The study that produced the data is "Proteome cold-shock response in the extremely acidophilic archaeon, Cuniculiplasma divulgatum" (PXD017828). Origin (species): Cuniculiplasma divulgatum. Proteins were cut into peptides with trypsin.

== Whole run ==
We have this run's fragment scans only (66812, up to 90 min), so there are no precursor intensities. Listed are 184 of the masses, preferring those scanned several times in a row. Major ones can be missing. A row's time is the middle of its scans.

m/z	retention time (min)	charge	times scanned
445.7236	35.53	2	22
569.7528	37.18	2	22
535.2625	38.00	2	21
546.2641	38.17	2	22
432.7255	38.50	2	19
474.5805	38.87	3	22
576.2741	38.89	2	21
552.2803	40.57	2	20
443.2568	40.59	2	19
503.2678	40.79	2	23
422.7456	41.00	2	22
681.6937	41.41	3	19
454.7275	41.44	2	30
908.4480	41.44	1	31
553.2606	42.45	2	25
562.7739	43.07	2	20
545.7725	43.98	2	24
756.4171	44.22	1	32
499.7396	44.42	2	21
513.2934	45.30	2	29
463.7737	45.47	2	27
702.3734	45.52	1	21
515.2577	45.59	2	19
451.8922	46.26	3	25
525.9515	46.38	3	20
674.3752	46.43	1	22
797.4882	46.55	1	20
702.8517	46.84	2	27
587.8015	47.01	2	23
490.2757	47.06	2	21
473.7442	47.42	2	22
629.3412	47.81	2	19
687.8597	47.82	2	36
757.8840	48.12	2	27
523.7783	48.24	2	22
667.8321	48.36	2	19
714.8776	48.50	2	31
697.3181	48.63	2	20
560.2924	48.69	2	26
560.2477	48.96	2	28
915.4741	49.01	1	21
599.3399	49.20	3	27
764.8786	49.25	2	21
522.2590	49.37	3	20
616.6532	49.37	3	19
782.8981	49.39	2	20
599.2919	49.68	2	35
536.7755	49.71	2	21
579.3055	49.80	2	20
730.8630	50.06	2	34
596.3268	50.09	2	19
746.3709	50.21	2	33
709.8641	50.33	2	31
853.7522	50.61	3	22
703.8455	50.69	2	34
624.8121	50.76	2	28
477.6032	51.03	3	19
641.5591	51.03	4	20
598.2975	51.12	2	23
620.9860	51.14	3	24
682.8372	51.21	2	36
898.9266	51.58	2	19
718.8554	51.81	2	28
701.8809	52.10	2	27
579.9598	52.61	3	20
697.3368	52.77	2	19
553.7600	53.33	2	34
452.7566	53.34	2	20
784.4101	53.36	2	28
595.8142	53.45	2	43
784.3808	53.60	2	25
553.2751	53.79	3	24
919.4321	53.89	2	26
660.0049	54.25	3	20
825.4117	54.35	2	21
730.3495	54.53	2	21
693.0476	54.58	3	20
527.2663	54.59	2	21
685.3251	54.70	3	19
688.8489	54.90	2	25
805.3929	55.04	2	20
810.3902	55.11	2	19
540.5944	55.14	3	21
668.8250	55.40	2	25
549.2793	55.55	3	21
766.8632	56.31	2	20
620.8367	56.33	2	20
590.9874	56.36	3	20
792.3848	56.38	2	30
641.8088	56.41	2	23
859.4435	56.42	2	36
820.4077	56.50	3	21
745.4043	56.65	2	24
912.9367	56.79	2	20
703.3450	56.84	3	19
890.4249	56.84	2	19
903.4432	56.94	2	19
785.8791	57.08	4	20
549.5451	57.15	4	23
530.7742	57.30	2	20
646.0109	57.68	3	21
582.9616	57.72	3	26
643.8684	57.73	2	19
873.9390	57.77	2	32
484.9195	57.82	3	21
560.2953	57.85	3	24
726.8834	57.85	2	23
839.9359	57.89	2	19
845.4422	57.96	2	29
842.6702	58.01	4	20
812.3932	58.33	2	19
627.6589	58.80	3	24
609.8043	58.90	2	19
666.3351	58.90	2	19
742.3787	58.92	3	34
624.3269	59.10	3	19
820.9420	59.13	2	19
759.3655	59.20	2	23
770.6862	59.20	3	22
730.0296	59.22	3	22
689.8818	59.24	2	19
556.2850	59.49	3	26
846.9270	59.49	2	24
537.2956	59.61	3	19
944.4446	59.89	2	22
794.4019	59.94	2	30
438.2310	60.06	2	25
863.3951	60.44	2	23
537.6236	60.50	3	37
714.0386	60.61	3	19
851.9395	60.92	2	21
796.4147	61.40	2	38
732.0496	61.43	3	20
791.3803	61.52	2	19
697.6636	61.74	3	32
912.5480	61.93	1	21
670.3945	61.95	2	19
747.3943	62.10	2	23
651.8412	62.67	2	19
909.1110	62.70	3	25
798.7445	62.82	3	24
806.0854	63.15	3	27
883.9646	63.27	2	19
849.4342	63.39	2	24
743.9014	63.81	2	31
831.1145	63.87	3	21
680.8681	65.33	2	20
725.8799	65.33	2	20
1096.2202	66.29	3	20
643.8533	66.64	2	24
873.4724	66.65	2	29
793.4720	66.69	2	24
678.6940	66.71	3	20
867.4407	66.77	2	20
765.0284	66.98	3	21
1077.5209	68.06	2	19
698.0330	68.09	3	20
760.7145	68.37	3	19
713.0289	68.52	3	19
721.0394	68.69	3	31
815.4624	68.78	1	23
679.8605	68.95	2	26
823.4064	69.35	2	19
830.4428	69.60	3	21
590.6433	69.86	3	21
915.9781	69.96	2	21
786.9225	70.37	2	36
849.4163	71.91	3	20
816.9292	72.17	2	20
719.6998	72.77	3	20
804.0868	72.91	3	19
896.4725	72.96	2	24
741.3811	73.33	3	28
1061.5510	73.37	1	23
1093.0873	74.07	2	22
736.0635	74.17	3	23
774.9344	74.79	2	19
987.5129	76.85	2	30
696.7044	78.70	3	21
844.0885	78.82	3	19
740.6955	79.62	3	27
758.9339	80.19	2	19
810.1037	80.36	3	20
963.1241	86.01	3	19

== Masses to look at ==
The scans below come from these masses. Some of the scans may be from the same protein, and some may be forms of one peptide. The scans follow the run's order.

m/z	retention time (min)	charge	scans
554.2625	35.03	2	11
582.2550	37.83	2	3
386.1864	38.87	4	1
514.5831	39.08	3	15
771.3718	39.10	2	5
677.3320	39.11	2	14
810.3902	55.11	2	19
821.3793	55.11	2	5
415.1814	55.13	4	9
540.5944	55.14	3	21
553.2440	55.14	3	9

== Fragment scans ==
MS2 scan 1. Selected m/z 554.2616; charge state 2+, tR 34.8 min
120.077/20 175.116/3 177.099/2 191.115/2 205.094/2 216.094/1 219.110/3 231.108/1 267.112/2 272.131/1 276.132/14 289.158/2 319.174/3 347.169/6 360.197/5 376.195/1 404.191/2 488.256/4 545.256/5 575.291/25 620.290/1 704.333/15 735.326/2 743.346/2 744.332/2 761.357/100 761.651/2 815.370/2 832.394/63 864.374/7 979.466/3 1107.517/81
Best match: AGFAGESQANR (99%)
Identified fragments: y7 at 761.357; parent at 1107.517; y8 at 832.394; y5 at 575.291; y6 at 704.333; b3 at 276.132; b4 at 347.169; parent-H2O²⁺ at 545.256; y3 at 360.197; y4 at 488.256; FA internal at 219.110; a4 at 319.174; y1 at 175.116; y9 at 979.466; y7-NH3 at 744.332; y2 at 289.158; y8-NH3 at 815.370; b5 at 404.191; y7-H2O at 743.346; FA-CO internal at 191.115; y2-NH3 at 272.131; a5 at 376.195

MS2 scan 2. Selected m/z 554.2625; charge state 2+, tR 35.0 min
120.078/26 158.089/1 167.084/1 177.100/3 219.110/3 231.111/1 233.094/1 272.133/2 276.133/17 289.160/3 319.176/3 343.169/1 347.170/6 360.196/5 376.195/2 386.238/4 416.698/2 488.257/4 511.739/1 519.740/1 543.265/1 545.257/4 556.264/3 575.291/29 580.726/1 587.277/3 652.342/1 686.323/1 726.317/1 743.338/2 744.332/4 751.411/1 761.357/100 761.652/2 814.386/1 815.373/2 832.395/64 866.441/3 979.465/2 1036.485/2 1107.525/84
Same precursor as scan 1 and at about the same time. Shared peaks include that scan's b4, y2, y3, y4, y5, y7, y8 and y9.
Best match: AGFAGESQANR (99%)
Identified fragments: y7 at 761.357; y8 at 832.395; y5 at 575.291; imm. F at 120.078; b3 at 276.133; b4 at 347.170; y3 at 360.196; parent-H2O²⁺ at 545.257; y7-NH3 at 744.332; y4 at 488.257; a4 at 319.176; y2 at 289.160; y9 at 979.465; y7-H2O at 743.338; y10 at 1036.485; y8²⁺ at 416.698; y2-NH3 at 272.133; y8-NH3 at 815.373; y6-H2O at 686.323; y3-NH3 at 343.169; y8-H2O at 814.386

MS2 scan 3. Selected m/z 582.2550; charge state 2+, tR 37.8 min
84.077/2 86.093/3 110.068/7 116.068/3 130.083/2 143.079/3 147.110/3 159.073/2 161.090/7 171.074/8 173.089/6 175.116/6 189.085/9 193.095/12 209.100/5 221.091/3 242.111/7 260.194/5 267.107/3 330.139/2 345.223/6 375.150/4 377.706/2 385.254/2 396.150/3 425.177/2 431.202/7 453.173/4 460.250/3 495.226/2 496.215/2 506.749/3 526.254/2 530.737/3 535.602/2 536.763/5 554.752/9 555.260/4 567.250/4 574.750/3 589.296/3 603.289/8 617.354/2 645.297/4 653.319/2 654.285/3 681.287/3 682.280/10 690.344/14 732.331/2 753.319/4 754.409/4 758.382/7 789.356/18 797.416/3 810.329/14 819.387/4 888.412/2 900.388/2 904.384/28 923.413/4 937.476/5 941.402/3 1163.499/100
Best match: STADGETAHAFG (99%)
Identified fragments: parent at 1163.499; y9 at 904.384; y8 at 789.356; b2 at 189.085; b2-H2O at 171.074; y6 at 603.289; a2 at 161.090; y4 at 431.202; b3-H2O at 242.111; b4 at 375.150; b10 at 941.402; y7 at 732.331

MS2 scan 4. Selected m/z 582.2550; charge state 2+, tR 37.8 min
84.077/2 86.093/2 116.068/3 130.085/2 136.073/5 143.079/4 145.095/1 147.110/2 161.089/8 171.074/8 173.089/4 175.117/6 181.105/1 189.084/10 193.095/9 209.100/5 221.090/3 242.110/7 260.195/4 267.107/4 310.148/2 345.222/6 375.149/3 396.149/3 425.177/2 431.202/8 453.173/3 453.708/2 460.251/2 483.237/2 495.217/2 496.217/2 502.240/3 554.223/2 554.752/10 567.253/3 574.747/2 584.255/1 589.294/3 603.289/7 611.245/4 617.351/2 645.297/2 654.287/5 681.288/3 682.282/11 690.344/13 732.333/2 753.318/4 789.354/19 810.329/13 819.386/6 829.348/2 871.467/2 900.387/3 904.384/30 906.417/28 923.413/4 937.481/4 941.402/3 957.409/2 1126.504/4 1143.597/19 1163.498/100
Same precursor as scan 3 and at about the same time. The peaks in common include that scan's b2, b4, b10, y4, y6, y7, y8 and y9.
Best match: STADGETAHAFG (99%)
Identified fragments: parent at 1163.498; y9 at 904.384; y8 at 789.354; b2 at 189.084; b2-H2O at 171.074; y4 at 431.202; a2 at 161.089; b3-H2O at 242.110; y6 at 603.289; b4 at 375.149; y5 at 502.240; b10 at 941.402; y10-H2O at 957.409; y7 at 732.333

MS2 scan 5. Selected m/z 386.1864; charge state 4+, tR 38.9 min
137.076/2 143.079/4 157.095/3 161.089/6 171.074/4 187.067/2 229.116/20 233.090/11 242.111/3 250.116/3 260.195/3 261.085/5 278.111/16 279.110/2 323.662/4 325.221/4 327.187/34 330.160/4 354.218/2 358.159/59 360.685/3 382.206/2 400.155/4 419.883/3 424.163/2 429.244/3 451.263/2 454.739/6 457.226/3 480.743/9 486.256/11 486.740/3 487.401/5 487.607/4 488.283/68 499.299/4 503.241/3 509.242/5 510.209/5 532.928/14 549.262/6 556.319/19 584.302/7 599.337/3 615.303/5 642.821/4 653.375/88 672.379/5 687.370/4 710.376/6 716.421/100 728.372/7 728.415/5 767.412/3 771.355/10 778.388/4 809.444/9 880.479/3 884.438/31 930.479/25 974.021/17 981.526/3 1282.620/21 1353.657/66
Against scan 4, this peptide measures about 378.22 Da heavier. Shifted by that mass: that scan's y5 to 880.479 (y8 here), y6 to 981.526 (y9 here), y9 to 1282.620 (y12 here).
Best match: STADGETAHAFGHLK (99%)
Identified fragments: y13 at 1353.657; y12 at 1282.620; y7 at 809.444; y11²⁺ at 584.302; a2 at 161.089; y6 at 672.379; b2-H2O at 171.074; b3-H2O at 242.111; y9 at 981.526; y2 at 260.195; y8 at 880.479

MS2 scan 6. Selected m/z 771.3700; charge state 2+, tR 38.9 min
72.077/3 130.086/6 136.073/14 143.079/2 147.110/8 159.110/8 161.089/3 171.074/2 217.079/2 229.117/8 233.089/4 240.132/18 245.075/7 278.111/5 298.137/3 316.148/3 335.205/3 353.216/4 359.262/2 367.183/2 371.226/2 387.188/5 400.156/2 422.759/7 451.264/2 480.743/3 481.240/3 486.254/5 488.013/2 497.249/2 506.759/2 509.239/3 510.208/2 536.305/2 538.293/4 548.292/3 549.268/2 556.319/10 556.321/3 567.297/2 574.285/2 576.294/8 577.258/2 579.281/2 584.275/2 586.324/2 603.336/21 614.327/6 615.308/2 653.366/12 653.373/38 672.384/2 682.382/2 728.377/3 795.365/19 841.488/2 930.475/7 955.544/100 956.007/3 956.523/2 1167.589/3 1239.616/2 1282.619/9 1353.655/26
Same neutral mass as scan 5, in a different charge state and at about the same time. Recurring here: that scan's y6, y12 and y13.
Best match: STADGETAHAFGHLK (90%)
Identified fragments: y13 at 1353.655; y12 at 1282.619; y1-NH3 at 130.086; y11 at 1167.589; a2 at 161.089; y6 at 672.384; b2-H2O at 171.074

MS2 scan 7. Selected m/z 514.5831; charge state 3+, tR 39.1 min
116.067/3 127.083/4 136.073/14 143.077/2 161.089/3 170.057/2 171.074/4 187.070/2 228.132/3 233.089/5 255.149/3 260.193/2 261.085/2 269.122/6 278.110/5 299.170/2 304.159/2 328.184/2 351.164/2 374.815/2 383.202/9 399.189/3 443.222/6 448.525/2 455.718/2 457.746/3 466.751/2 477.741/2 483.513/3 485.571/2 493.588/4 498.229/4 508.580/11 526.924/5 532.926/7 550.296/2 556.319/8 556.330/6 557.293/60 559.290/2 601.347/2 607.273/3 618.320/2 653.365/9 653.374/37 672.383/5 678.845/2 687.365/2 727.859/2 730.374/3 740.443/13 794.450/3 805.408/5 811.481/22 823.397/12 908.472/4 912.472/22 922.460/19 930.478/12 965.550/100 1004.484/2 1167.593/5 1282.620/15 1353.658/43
Same neutral mass as scan 6, in a different charge state and at about the same time. The peaks in common include that scan's y6, y11, y12 and y13.
Best match: STADGETAHAFGHLK (99%)
Identified fragments: y13 at 1353.658; y12 at 1282.620; parent-H2O³⁺ at 508.580; y11 at 1167.593; y6 at 672.383; y14³⁺ at 485.571; y6-NH3²⁺ at 328.184; y14²⁺ at 727.859; y5 at 601.347

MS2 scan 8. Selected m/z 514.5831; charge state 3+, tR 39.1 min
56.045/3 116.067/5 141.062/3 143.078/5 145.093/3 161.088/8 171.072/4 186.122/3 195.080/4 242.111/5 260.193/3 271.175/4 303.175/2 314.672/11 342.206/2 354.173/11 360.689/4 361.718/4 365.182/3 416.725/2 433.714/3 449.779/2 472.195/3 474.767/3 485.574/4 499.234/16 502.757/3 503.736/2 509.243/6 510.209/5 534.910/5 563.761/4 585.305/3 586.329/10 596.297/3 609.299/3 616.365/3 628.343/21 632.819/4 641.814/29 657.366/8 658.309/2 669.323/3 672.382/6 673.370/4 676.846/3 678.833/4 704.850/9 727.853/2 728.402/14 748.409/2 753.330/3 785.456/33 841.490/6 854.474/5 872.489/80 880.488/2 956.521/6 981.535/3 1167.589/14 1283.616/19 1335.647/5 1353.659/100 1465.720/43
Same precursor as scan 7 and at about the same time. The peaks in common include that scan's y6, y11, y13, y14²⁺ and y14³⁺.
Best match: STADGETAHAFGHLK (99%)
Identified fragments: y13 at 1353.659; y12²⁺ at 641.814; y11 at 1167.589; y6 at 672.382; b3-H2O at 242.111; y13-H2O at 1335.647; y14³⁺ at 485.574; y12-H2O²⁺ at 632.819; y2 at 260.193; y9 at 981.535; y14²⁺ at 727.853; y8 at 880.488

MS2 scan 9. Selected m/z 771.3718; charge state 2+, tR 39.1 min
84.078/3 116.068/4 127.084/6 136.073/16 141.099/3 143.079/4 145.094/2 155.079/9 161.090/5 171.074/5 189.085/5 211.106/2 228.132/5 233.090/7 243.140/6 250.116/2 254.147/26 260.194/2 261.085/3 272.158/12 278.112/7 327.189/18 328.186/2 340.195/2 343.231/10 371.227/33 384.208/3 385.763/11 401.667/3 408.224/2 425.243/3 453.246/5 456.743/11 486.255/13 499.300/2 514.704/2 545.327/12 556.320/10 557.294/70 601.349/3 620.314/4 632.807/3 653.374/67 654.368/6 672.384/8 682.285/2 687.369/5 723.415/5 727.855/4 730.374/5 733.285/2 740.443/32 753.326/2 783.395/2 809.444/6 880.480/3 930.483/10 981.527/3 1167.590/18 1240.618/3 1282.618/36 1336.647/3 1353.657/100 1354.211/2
Same neutral mass as scan 7, in a different charge state and at about the same time. Recurring here: scan 7's y5, y6, y11, y12, y13 and y14²⁺.
Best match: STADGETAHAFGHLK (99%)
Identified fragments: y13 at 1353.657; y12 at 1282.618; y11 at 1167.590; y6 at 672.384; y7 at 809.444; b2-H2O at 171.074; a2 at 161.090; b2 at 189.085; y14²⁺ at 727.855; y5 at 601.349; y9 at 981.527; y8 at 880.480; y12-H2O²⁺ at 632.807; y2 at 260.194

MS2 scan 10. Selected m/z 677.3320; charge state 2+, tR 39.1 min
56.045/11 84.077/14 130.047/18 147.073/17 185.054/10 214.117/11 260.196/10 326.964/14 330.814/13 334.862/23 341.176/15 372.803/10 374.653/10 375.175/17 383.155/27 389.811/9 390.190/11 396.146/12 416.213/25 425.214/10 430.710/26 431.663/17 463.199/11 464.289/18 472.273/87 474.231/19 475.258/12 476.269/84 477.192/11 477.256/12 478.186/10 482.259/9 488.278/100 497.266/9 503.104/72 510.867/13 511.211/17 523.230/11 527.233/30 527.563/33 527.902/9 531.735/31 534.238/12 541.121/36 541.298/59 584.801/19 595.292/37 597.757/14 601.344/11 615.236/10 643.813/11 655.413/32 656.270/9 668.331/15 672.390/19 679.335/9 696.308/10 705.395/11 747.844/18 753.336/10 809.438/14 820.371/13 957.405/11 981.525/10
Against scan 5, the neutral mass is about 188.07 Da lighter. The peaks in common include scan 5's y2, y7 and y9.
Best match: ADGETAHAFGHLK (75%) or another sequence or form (25%)
Identified fragments: parent-H2O²⁺ at 668.331; y7 at 809.438; y5 at 601.344; b10 at 957.405; y2 at 260.196; y9 at 981.525; y9-H2O²⁺ at 482.259

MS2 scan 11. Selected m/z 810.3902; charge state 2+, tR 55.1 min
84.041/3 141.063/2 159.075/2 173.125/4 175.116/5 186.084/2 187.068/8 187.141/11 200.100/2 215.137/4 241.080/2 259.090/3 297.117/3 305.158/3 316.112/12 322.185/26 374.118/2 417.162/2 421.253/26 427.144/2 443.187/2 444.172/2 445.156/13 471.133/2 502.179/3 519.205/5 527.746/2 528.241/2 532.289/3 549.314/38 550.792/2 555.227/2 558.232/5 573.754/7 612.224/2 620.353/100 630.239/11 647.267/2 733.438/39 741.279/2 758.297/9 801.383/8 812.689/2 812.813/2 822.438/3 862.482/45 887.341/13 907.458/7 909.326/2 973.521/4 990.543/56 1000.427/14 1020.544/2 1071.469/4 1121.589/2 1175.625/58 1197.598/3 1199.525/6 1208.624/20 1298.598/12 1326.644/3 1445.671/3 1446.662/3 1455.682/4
Best match: ADEEGQQEIAQVFR (99%)
Identified fragments: y5 at 620.353; y10 at 1175.625; y8 at 990.543; y7 at 862.482; y6 at 733.438; y4 at 549.314; y2 at 322.185; y3 at 421.253; b9 at 1000.427; b4 at 445.156; b8 at 887.341; b3 at 316.112; b12 at 1298.598; b6 at 630.239; b7 at 758.297; parent-H2O²⁺ at 801.383; b2 at 187.068; b11 at 1199.525; y1 at 175.116; b10 at 1071.469; y8-NH3 at 973.521; b5 at 502.179; y2-NH3 at 305.158; b13 M+1 at 1446.662; b13 at 1445.671; y4-NH3 at 532.289; b4-H2O at 427.144; EEGQ internal at 444.172; EGQQ internal at 443.187; DEE internal at 374.118; a4 at 417.162; y9-H2O²⁺ at 550.792; b6-H2O at 612.224; b7-NH3 at 741.279; a2 at 159.075

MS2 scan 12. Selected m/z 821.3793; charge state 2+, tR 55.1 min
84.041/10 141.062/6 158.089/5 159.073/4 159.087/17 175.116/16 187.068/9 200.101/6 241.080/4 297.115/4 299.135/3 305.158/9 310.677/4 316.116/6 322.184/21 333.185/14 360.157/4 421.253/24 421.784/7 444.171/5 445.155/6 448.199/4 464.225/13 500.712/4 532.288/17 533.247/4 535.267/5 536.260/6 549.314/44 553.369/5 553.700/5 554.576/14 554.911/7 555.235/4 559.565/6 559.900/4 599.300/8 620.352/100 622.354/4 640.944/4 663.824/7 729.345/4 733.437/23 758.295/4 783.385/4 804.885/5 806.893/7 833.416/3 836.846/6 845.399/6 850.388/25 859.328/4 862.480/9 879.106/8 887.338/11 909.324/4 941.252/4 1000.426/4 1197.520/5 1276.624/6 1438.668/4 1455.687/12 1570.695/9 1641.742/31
Compared with scan 11, the neutral mass is about 21.98 Da heavier. The peaks in common include scan 11's b4, b7, y1, y2, y3, y4, y5 and y6. Shifted by that mass: that scan's b8 to 909.324.
Best match: ADEEGQQEIAQVFR + a sodium ion in place of a proton (+21.982 Da) (site open) (90%)
Identified fragments: y5 at 620.352; y4 at 549.314; parent at 1641.742; y3 at 421.253; y6 at 733.437; y2 at 322.184; y4-NH3 at 532.288; y1 at 175.116; y12 at 1455.687; y2-NH3 at 305.158; b2 at 187.068; y13 at 1570.695; y10²⁺ at 599.300; y11²⁺ at 663.824; AQ internal at 200.101; b4 at 445.155; b3 at 316.116; EEGQ internal at 444.171; a2 at 159.073; y12-NH3 at 1438.668; b8 at 909.324; b7 at 758.295

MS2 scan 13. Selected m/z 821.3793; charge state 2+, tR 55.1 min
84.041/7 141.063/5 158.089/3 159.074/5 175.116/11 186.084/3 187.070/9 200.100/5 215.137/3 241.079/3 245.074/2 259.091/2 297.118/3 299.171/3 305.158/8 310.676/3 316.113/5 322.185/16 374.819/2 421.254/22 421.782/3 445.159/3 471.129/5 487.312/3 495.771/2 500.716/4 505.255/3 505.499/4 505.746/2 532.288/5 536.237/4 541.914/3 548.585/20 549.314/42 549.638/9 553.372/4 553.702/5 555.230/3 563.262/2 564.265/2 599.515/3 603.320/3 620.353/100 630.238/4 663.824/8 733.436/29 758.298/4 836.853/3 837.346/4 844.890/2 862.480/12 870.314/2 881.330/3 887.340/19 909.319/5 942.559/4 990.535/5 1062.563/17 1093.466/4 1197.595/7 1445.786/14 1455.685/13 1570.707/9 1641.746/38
Same precursor as scan 12 and at about the same time. Shared peaks include scan 12's y2, y3, y4, y5, y6, y11²⁺, y12 and y13.
Best match: ADEEGQQEIAQVFR plus a sodium ion in place of a proton (+21.982 Da), site not determined (90%)
Identified fragments: y5 at 620.353; y4 at 549.314; parent at 1641.746; y6 at 733.436; y3 at 421.254; y2 at 322.185; y12 at 1455.685; y1 at 175.116; b2 at 187.070; y13 at 1570.707; y2-NH3 at 305.158; y11²⁺ at 663.824; y10 at 1197.595; y4-NH3 at 532.288; b8 at 909.319; b3 at 316.113; a2 at 159.074; b7 at 758.298; b6 at 630.238; y1-NH3 at 158.089; y5-NH3 at 603.320; AQV internal at 299.171; b4 at 445.159; EE-H2O internal at 241.079; EE internal at 259.091; DE internal at 245.074

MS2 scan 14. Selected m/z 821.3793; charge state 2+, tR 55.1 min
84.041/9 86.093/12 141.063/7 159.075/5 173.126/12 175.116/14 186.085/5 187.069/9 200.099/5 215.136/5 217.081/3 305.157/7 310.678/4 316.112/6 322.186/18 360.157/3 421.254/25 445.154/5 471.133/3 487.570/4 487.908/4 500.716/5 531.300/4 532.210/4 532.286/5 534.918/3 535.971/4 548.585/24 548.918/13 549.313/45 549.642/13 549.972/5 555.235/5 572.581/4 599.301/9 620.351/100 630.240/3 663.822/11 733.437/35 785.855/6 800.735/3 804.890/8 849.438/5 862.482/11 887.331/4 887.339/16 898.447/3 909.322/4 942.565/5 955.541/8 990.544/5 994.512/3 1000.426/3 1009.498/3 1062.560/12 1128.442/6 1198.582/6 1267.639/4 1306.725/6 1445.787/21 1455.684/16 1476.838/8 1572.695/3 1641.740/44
Best match: none found

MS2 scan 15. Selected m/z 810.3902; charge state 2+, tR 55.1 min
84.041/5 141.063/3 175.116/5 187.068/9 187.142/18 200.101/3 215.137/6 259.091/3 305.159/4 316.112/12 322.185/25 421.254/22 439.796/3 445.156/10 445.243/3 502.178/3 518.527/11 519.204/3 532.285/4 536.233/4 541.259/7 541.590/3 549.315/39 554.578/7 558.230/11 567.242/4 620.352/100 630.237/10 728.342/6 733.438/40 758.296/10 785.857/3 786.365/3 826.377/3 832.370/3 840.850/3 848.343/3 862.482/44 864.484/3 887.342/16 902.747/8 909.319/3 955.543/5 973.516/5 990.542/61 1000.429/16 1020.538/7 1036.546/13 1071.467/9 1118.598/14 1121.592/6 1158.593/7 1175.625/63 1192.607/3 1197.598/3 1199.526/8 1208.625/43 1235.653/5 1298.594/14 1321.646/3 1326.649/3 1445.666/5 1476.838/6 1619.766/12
Same precursor as scan 11 and at about the same time. Shared peaks include scan 11's y2, y3, y4, y5, y6, y7, y8 and y10.
Best match: ADEEGQQEIAQVFR (99%)
Identified fragments: y5 at 620.352; y10 at 1175.625; y8 at 990.542; y7 at 862.482; y6 at 733.438; y4 at 549.315; y2 at 322.185; y3 at 421.254; b8 at 887.342; b9 at 1000.429; y9 at 1118.598; b12 at 1298.594; b3 at 316.112; parent at 1619.766; b4 at 445.156; b6 at 630.237; b7 at 758.296; b2 at 187.068; b10 at 1071.467; b11 at 1199.526; y10-NH3 at 1158.593; y1 at 175.116; y8-NH3 at 973.516; b13 at 1445.666; y4-NH3 at 532.285; y2-NH3 at 305.159; b5 at 502.178; EE internal at 259.091

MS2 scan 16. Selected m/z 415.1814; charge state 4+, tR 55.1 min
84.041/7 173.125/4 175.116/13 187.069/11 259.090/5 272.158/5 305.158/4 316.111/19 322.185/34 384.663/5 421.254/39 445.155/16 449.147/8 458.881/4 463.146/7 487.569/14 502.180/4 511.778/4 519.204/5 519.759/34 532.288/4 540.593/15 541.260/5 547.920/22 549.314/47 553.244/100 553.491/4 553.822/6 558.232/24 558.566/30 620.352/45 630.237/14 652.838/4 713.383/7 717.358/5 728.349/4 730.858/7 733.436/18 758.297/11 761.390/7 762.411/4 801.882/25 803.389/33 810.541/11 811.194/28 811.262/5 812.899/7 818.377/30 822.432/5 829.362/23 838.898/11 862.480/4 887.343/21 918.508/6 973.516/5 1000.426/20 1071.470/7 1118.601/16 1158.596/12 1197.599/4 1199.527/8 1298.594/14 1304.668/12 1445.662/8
Relative to scan 11, the neutral mass is about 37.93 Da heavier. Recurring here: that scan's b6, b7, y1, y2, y3, y4, y5 and y6.
Best match: ADEEGQQEIAQVFR plus a calcium ion in place of two protons (+37.947 Da), site not determined (90%)
Identified fragments: parent³⁺ at 553.244; y4 at 549.314; y5 at 620.352; y3 at 421.254; y2 at 322.185; parent²⁺ at 829.362; b3 at 316.111; y6 at 733.436; b4 at 445.155; b6 at 630.237; y1 at 175.116; b2 at 187.069; b7 at 758.297; y2-NH3 at 305.158; y4-NH3 at 532.288; b5 at 502.180

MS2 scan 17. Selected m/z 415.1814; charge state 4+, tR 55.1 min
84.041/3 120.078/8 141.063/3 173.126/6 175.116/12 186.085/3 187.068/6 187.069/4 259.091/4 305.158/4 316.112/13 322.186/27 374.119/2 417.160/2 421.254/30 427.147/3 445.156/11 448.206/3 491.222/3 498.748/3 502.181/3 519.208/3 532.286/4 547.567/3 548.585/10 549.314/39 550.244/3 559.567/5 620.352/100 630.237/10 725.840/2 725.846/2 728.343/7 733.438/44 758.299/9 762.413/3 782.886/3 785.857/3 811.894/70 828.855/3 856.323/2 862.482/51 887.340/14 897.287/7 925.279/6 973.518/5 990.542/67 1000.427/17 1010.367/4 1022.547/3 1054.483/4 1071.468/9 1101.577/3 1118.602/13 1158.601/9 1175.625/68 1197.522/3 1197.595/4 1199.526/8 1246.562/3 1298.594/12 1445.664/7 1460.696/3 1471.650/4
Same precursor as scan 16 and at about the same time. A modification may sit on another residue here, which would move the fragments between the two sites. Recurring here: that scan's b2, b3, y1, y2, y3, y4, y5 and y6.
Best match: ADEEGQQEIAQVFR plus a calcium ion in place of two protons (+37.947 Da), site not determined (90%)
Identified fragments: y5 at 620.352; y10 at 1175.625; y8 at 990.542; y7 at 862.482; y6 at 733.438; y4 at 549.314; y3 at 421.254; y2 at 322.186; b3 at 316.112; y9 at 1118.602; y1 at 175.116; y10-NH3 at 1158.601; imm. F at 120.078; a8 at 897.287; b8 at 925.279; y8-NH3 at 973.518; y4-NH3 at 532.286; b2 at 187.069; y12 at 1471.650; y2-NH3 at 305.158; y9-NH3 at 1101.577

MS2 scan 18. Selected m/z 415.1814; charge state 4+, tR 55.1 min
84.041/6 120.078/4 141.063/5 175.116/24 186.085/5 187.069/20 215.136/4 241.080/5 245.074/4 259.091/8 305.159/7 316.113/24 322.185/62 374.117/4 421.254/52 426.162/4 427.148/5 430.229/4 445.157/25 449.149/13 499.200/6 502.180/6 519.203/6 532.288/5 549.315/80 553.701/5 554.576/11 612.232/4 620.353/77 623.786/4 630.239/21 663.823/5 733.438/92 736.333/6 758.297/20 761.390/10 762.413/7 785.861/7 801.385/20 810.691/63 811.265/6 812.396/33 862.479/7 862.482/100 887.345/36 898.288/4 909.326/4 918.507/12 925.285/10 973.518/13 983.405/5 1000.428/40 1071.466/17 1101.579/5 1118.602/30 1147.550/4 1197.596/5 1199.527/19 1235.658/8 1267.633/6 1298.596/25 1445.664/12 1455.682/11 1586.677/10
Same precursor as scan 16 and at about the same time. Recurring here: scan 16's b6, b7, y1, y2, y3, y4, y5 and y6.
Best match: ADEEGQQEIAQVFR with a calcium ion in place of two protons (+37.947 Da); the site is not settled (90%)
Identified fragments: y6 at 733.438; y4 at 549.315; y5 at 620.353; y2 at 322.185; y3 at 421.254; b4 at 445.157; y1 at 175.116; b3 at 316.113; b6 at 630.239; b2 at 187.069; b7 at 758.297; y13 at 1586.677; b8 at 925.285; EE internal at 259.091; y2-NH3 at 305.159; b5 at 502.180; y12²⁺ at 736.333; y4-NH3 at 532.288; b4-H2O at 427.148; EE-H2O internal at 241.080; b6-H2O at 612.232; DEE internal at 374.117; imm. F at 120.078

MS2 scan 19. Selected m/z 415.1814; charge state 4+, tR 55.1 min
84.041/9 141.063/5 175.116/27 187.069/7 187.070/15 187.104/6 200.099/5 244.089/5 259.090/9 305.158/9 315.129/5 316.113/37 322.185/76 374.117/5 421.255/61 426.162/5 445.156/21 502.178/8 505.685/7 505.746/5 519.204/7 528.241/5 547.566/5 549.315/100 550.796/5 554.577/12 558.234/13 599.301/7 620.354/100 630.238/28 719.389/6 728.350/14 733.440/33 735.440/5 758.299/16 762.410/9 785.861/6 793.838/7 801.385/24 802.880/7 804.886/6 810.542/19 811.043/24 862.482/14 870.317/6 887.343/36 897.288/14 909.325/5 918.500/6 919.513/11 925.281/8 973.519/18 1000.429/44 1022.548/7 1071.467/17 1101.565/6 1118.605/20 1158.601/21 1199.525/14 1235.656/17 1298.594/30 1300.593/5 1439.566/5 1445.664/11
The same neutral mass and time as scan 17, whose b8, y2, y3, y4, y5, y6, y7 and y9 recur. So this is probably the same peptide, although on its own this scan gives no match.
Best match: not identified

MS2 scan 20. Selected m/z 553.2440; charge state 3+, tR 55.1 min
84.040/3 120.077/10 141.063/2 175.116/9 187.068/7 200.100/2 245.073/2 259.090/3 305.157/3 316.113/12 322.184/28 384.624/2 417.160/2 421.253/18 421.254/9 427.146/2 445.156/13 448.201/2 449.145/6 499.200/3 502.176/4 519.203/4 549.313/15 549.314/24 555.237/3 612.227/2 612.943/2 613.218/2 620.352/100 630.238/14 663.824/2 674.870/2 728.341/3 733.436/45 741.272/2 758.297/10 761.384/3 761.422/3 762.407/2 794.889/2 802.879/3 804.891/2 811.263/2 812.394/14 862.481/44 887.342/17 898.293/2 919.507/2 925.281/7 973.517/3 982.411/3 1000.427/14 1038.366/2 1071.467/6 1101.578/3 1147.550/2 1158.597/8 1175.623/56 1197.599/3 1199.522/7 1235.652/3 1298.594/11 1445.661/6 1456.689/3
Against scan 11, the neutral mass is about 37.94 Da heavier. Recurring here: that scan's b6, b7, y1, y2, y3, y4, y5 and y6. Moved by the same mass: that scan's b8 to 925.281, b9 to 1038.366.
Best match: ADEEGQQEIAQVFR and a potassium ion in place of a proton (+37.956 Da), position not fixed by the fragments (90%)
Identified fragments: y5 at 620.352; y6 at 733.436; y2 at 322.184; y4 at 549.314; b6 at 630.238; b4 at 445.156; b3 at 316.113; b7 at 758.297; y3 at 421.254; y1 at 175.116; b8 at 925.281; b2 at 187.068; b5 at 502.176; y2-NH3 at 305.157; EE internal at 259.090; b4-H2O at 427.146; a4 at 417.160; b6-H2O at 612.227; b6-NH3 at 613.218; b9 at 1038.366; AQ internal at 200.100; b7-NH3 at 741.272

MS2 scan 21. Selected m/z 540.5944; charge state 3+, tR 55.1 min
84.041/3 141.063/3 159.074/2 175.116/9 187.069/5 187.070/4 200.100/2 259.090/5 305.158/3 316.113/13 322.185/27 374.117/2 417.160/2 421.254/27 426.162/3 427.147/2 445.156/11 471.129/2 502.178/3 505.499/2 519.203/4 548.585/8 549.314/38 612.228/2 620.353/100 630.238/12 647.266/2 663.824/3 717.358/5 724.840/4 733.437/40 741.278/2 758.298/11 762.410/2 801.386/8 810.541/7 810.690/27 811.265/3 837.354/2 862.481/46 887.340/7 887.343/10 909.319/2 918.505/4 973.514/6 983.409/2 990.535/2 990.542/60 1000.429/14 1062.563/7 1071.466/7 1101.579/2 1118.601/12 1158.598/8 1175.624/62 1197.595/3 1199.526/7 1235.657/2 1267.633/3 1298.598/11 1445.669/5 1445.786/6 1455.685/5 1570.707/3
The same neutral mass as scan 11, in a different charge state and at about the same time. Recurring here: that scan's y2, y3, y4, y5, y6, y7, y8 and y10.
Best match: ADEEGQQEIAQVFR (99%)
Identified fragments: y5 at 620.353; y10 at 1175.624; y7 at 862.481; y6 at 733.437; y4 at 549.314; y2 at 322.185; y3 at 421.254; b9 at 1000.429; b3 at 316.113; b6 at 630.238; y9 at 1118.601; b4 at 445.156; b12 at 1298.598; b7 at 758.298; y1 at 175.116; y10-NH3 at 1158.598; b8 at 887.340; b11 at 1199.526; b10 at 1071.466; y8-NH3 at 973.514; y12²⁺ at 717.358; b13 at 1445.669; b2 at 187.070; y2-NH3 at 305.158; b5 at 502.178; b6-H2O at 612.228; y9-NH3 at 1101.579; a4 at 417.160; b9-NH3 at 983.409; b7-NH3 at 741.278; y8 at 990.535; a2 at 159.074; b4-H2O at 427.147

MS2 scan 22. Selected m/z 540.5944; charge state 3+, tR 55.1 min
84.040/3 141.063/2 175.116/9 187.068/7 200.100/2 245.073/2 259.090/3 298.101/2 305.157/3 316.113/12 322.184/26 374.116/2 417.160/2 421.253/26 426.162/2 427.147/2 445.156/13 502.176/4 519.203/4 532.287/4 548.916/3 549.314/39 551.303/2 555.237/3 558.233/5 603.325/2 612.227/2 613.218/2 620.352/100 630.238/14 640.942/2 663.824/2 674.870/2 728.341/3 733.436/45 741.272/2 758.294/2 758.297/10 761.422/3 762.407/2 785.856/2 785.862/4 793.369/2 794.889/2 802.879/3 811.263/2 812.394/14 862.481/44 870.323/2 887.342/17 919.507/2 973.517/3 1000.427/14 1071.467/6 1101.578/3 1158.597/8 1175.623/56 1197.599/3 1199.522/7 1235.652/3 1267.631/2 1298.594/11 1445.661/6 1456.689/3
Same precursor as scan 21 and at about the same time. Shared peaks include scan 21's y1, y2, y3, y4, y5, y6, y7 and y10.
Best match: ADEEGQQEIAQVFR (99%)
Identified fragments: y5 at 620.352; y10 at 1175.623; y6 at 733.436; y7 at 862.481; y4 at 549.314; y3 at 421.253; y2 at 322.184; b8 at 887.342; b9 at 1000.427; b6 at 630.238; b4 at 445.156; b3 at 316.113; b12 at 1298.594; y1 at 175.116; y10-NH3 at 1158.597; b11 at 1199.522; b2 at 187.068; b10 at 1071.467; b13 at 1445.661; y4-NH3 at 532.287; b5 at 502.176; y2-NH3 at 305.157; y8-NH3 at 973.517; EE internal at 259.090; y9-NH3 at 1101.578; b4-H2O at 427.147; a4 at 417.160; b6-H2O at 612.227; b8-NH3 at 870.323; b6-NH3 at 613.218; b7-NH3 at 741.272; b7 at 758.294; y5-NH3 at 603.325; b3-H2O at 298.101

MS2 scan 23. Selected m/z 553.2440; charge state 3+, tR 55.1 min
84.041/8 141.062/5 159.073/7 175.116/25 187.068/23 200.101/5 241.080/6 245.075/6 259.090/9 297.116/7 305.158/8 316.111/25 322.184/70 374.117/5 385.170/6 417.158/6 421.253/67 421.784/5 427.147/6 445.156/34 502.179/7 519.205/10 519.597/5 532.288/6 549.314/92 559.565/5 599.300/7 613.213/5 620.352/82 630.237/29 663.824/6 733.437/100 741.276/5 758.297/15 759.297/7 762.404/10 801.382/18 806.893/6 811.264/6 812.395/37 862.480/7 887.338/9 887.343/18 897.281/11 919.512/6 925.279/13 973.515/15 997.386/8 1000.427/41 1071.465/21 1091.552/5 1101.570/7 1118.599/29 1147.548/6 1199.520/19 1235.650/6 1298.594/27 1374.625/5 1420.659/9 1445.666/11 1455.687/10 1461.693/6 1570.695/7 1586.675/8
The same precursor as scan 20 and at about the same time. Shared peaks include that scan's b7, b8, y1, y2, y3, y4, y5 and y6.
Best match: ADEEGQQEIAQVFR with a potassium ion in place of a proton (+37.956 Da) (unlocalised) (90%)
Identified fragments: y6 at 733.437; y4 at 549.314; y5 at 620.352; y2 at 322.184; y3 at 421.253; b4 at 445.156; b6 at 630.237; y1 at 175.116; b3 at 316.111; b2 at 187.068; b7 at 758.297; b8 at 925.279; EE internal at 259.090; y13 at 1586.675; y2-NH3 at 305.158; b5 at 502.179; b7 M+1 at 759.297; a2 at 159.073; EE-H2O internal at 241.080; y4-NH3 at 532.288; DE internal at 245.075; a4 at 417.158; b4-H2O at 427.147; AQ internal at 200.101; b6-NH3 at 613.213; b7-NH3 at 741.276; DEE internal at 374.117

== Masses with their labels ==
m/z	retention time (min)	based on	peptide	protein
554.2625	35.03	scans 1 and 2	AGFAGESQANR	Rubrerythrin (A0A1N5UCG9)
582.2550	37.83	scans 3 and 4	STADGETAHAFG	Rubrerythrin (A0A1N5UCG9)
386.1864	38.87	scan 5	STADGETAHAFGHLK	Rubrerythrin (A0A1N5UCG9)
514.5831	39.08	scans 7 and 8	STADGETAHAFGHLK	Rubrerythrin (A0A1N5UCG9)
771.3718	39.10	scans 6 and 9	STADGETAHAFGHLK	Rubrerythrin (A0A1N5UCG9)
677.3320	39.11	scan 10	ADGETAHAFGHLK (uncertain)	Rubrerythrin (A0A1N5UCG9), if the peptide is right
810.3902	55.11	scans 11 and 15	ADEEGQQEIAQVFR	Rubrerythrin (A0A1N5UCG9)
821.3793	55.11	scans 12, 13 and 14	ADEEGQQEIAQVFR + a sodium ion in place of a proton (+21.982 Da) (site open)	Rubrerythrin (A0A1N5UCG9)
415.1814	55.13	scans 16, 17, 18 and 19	ADEEGQQEIAQVFR + a calcium ion in place of two protons (+37.947 Da) (site open)	Rubrerythrin (A0A1N5UCG9)
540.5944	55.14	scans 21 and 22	ADEEGQQEIAQVFR	Rubrerythrin (A0A1N5UCG9)
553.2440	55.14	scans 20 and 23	ADEEGQQEIAQVFR plus a potassium ion in place of a proton (+37.956 Da), site not determined	Rubrerythrin (A0A1N5UCG9)

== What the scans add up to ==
- Scans 1, 2, 3, 4, 5, 6, 7, 8, 9, 11, 12, 13, 15, 16, 17, 18, 20, 21, 22 and 23: 4 peptides of Rubrerythrin (CPM_0888, A0A1N5UCG9). These scans cover residues 14-24 and 33-61 of its 141 residues. Scan 10 may belong here too.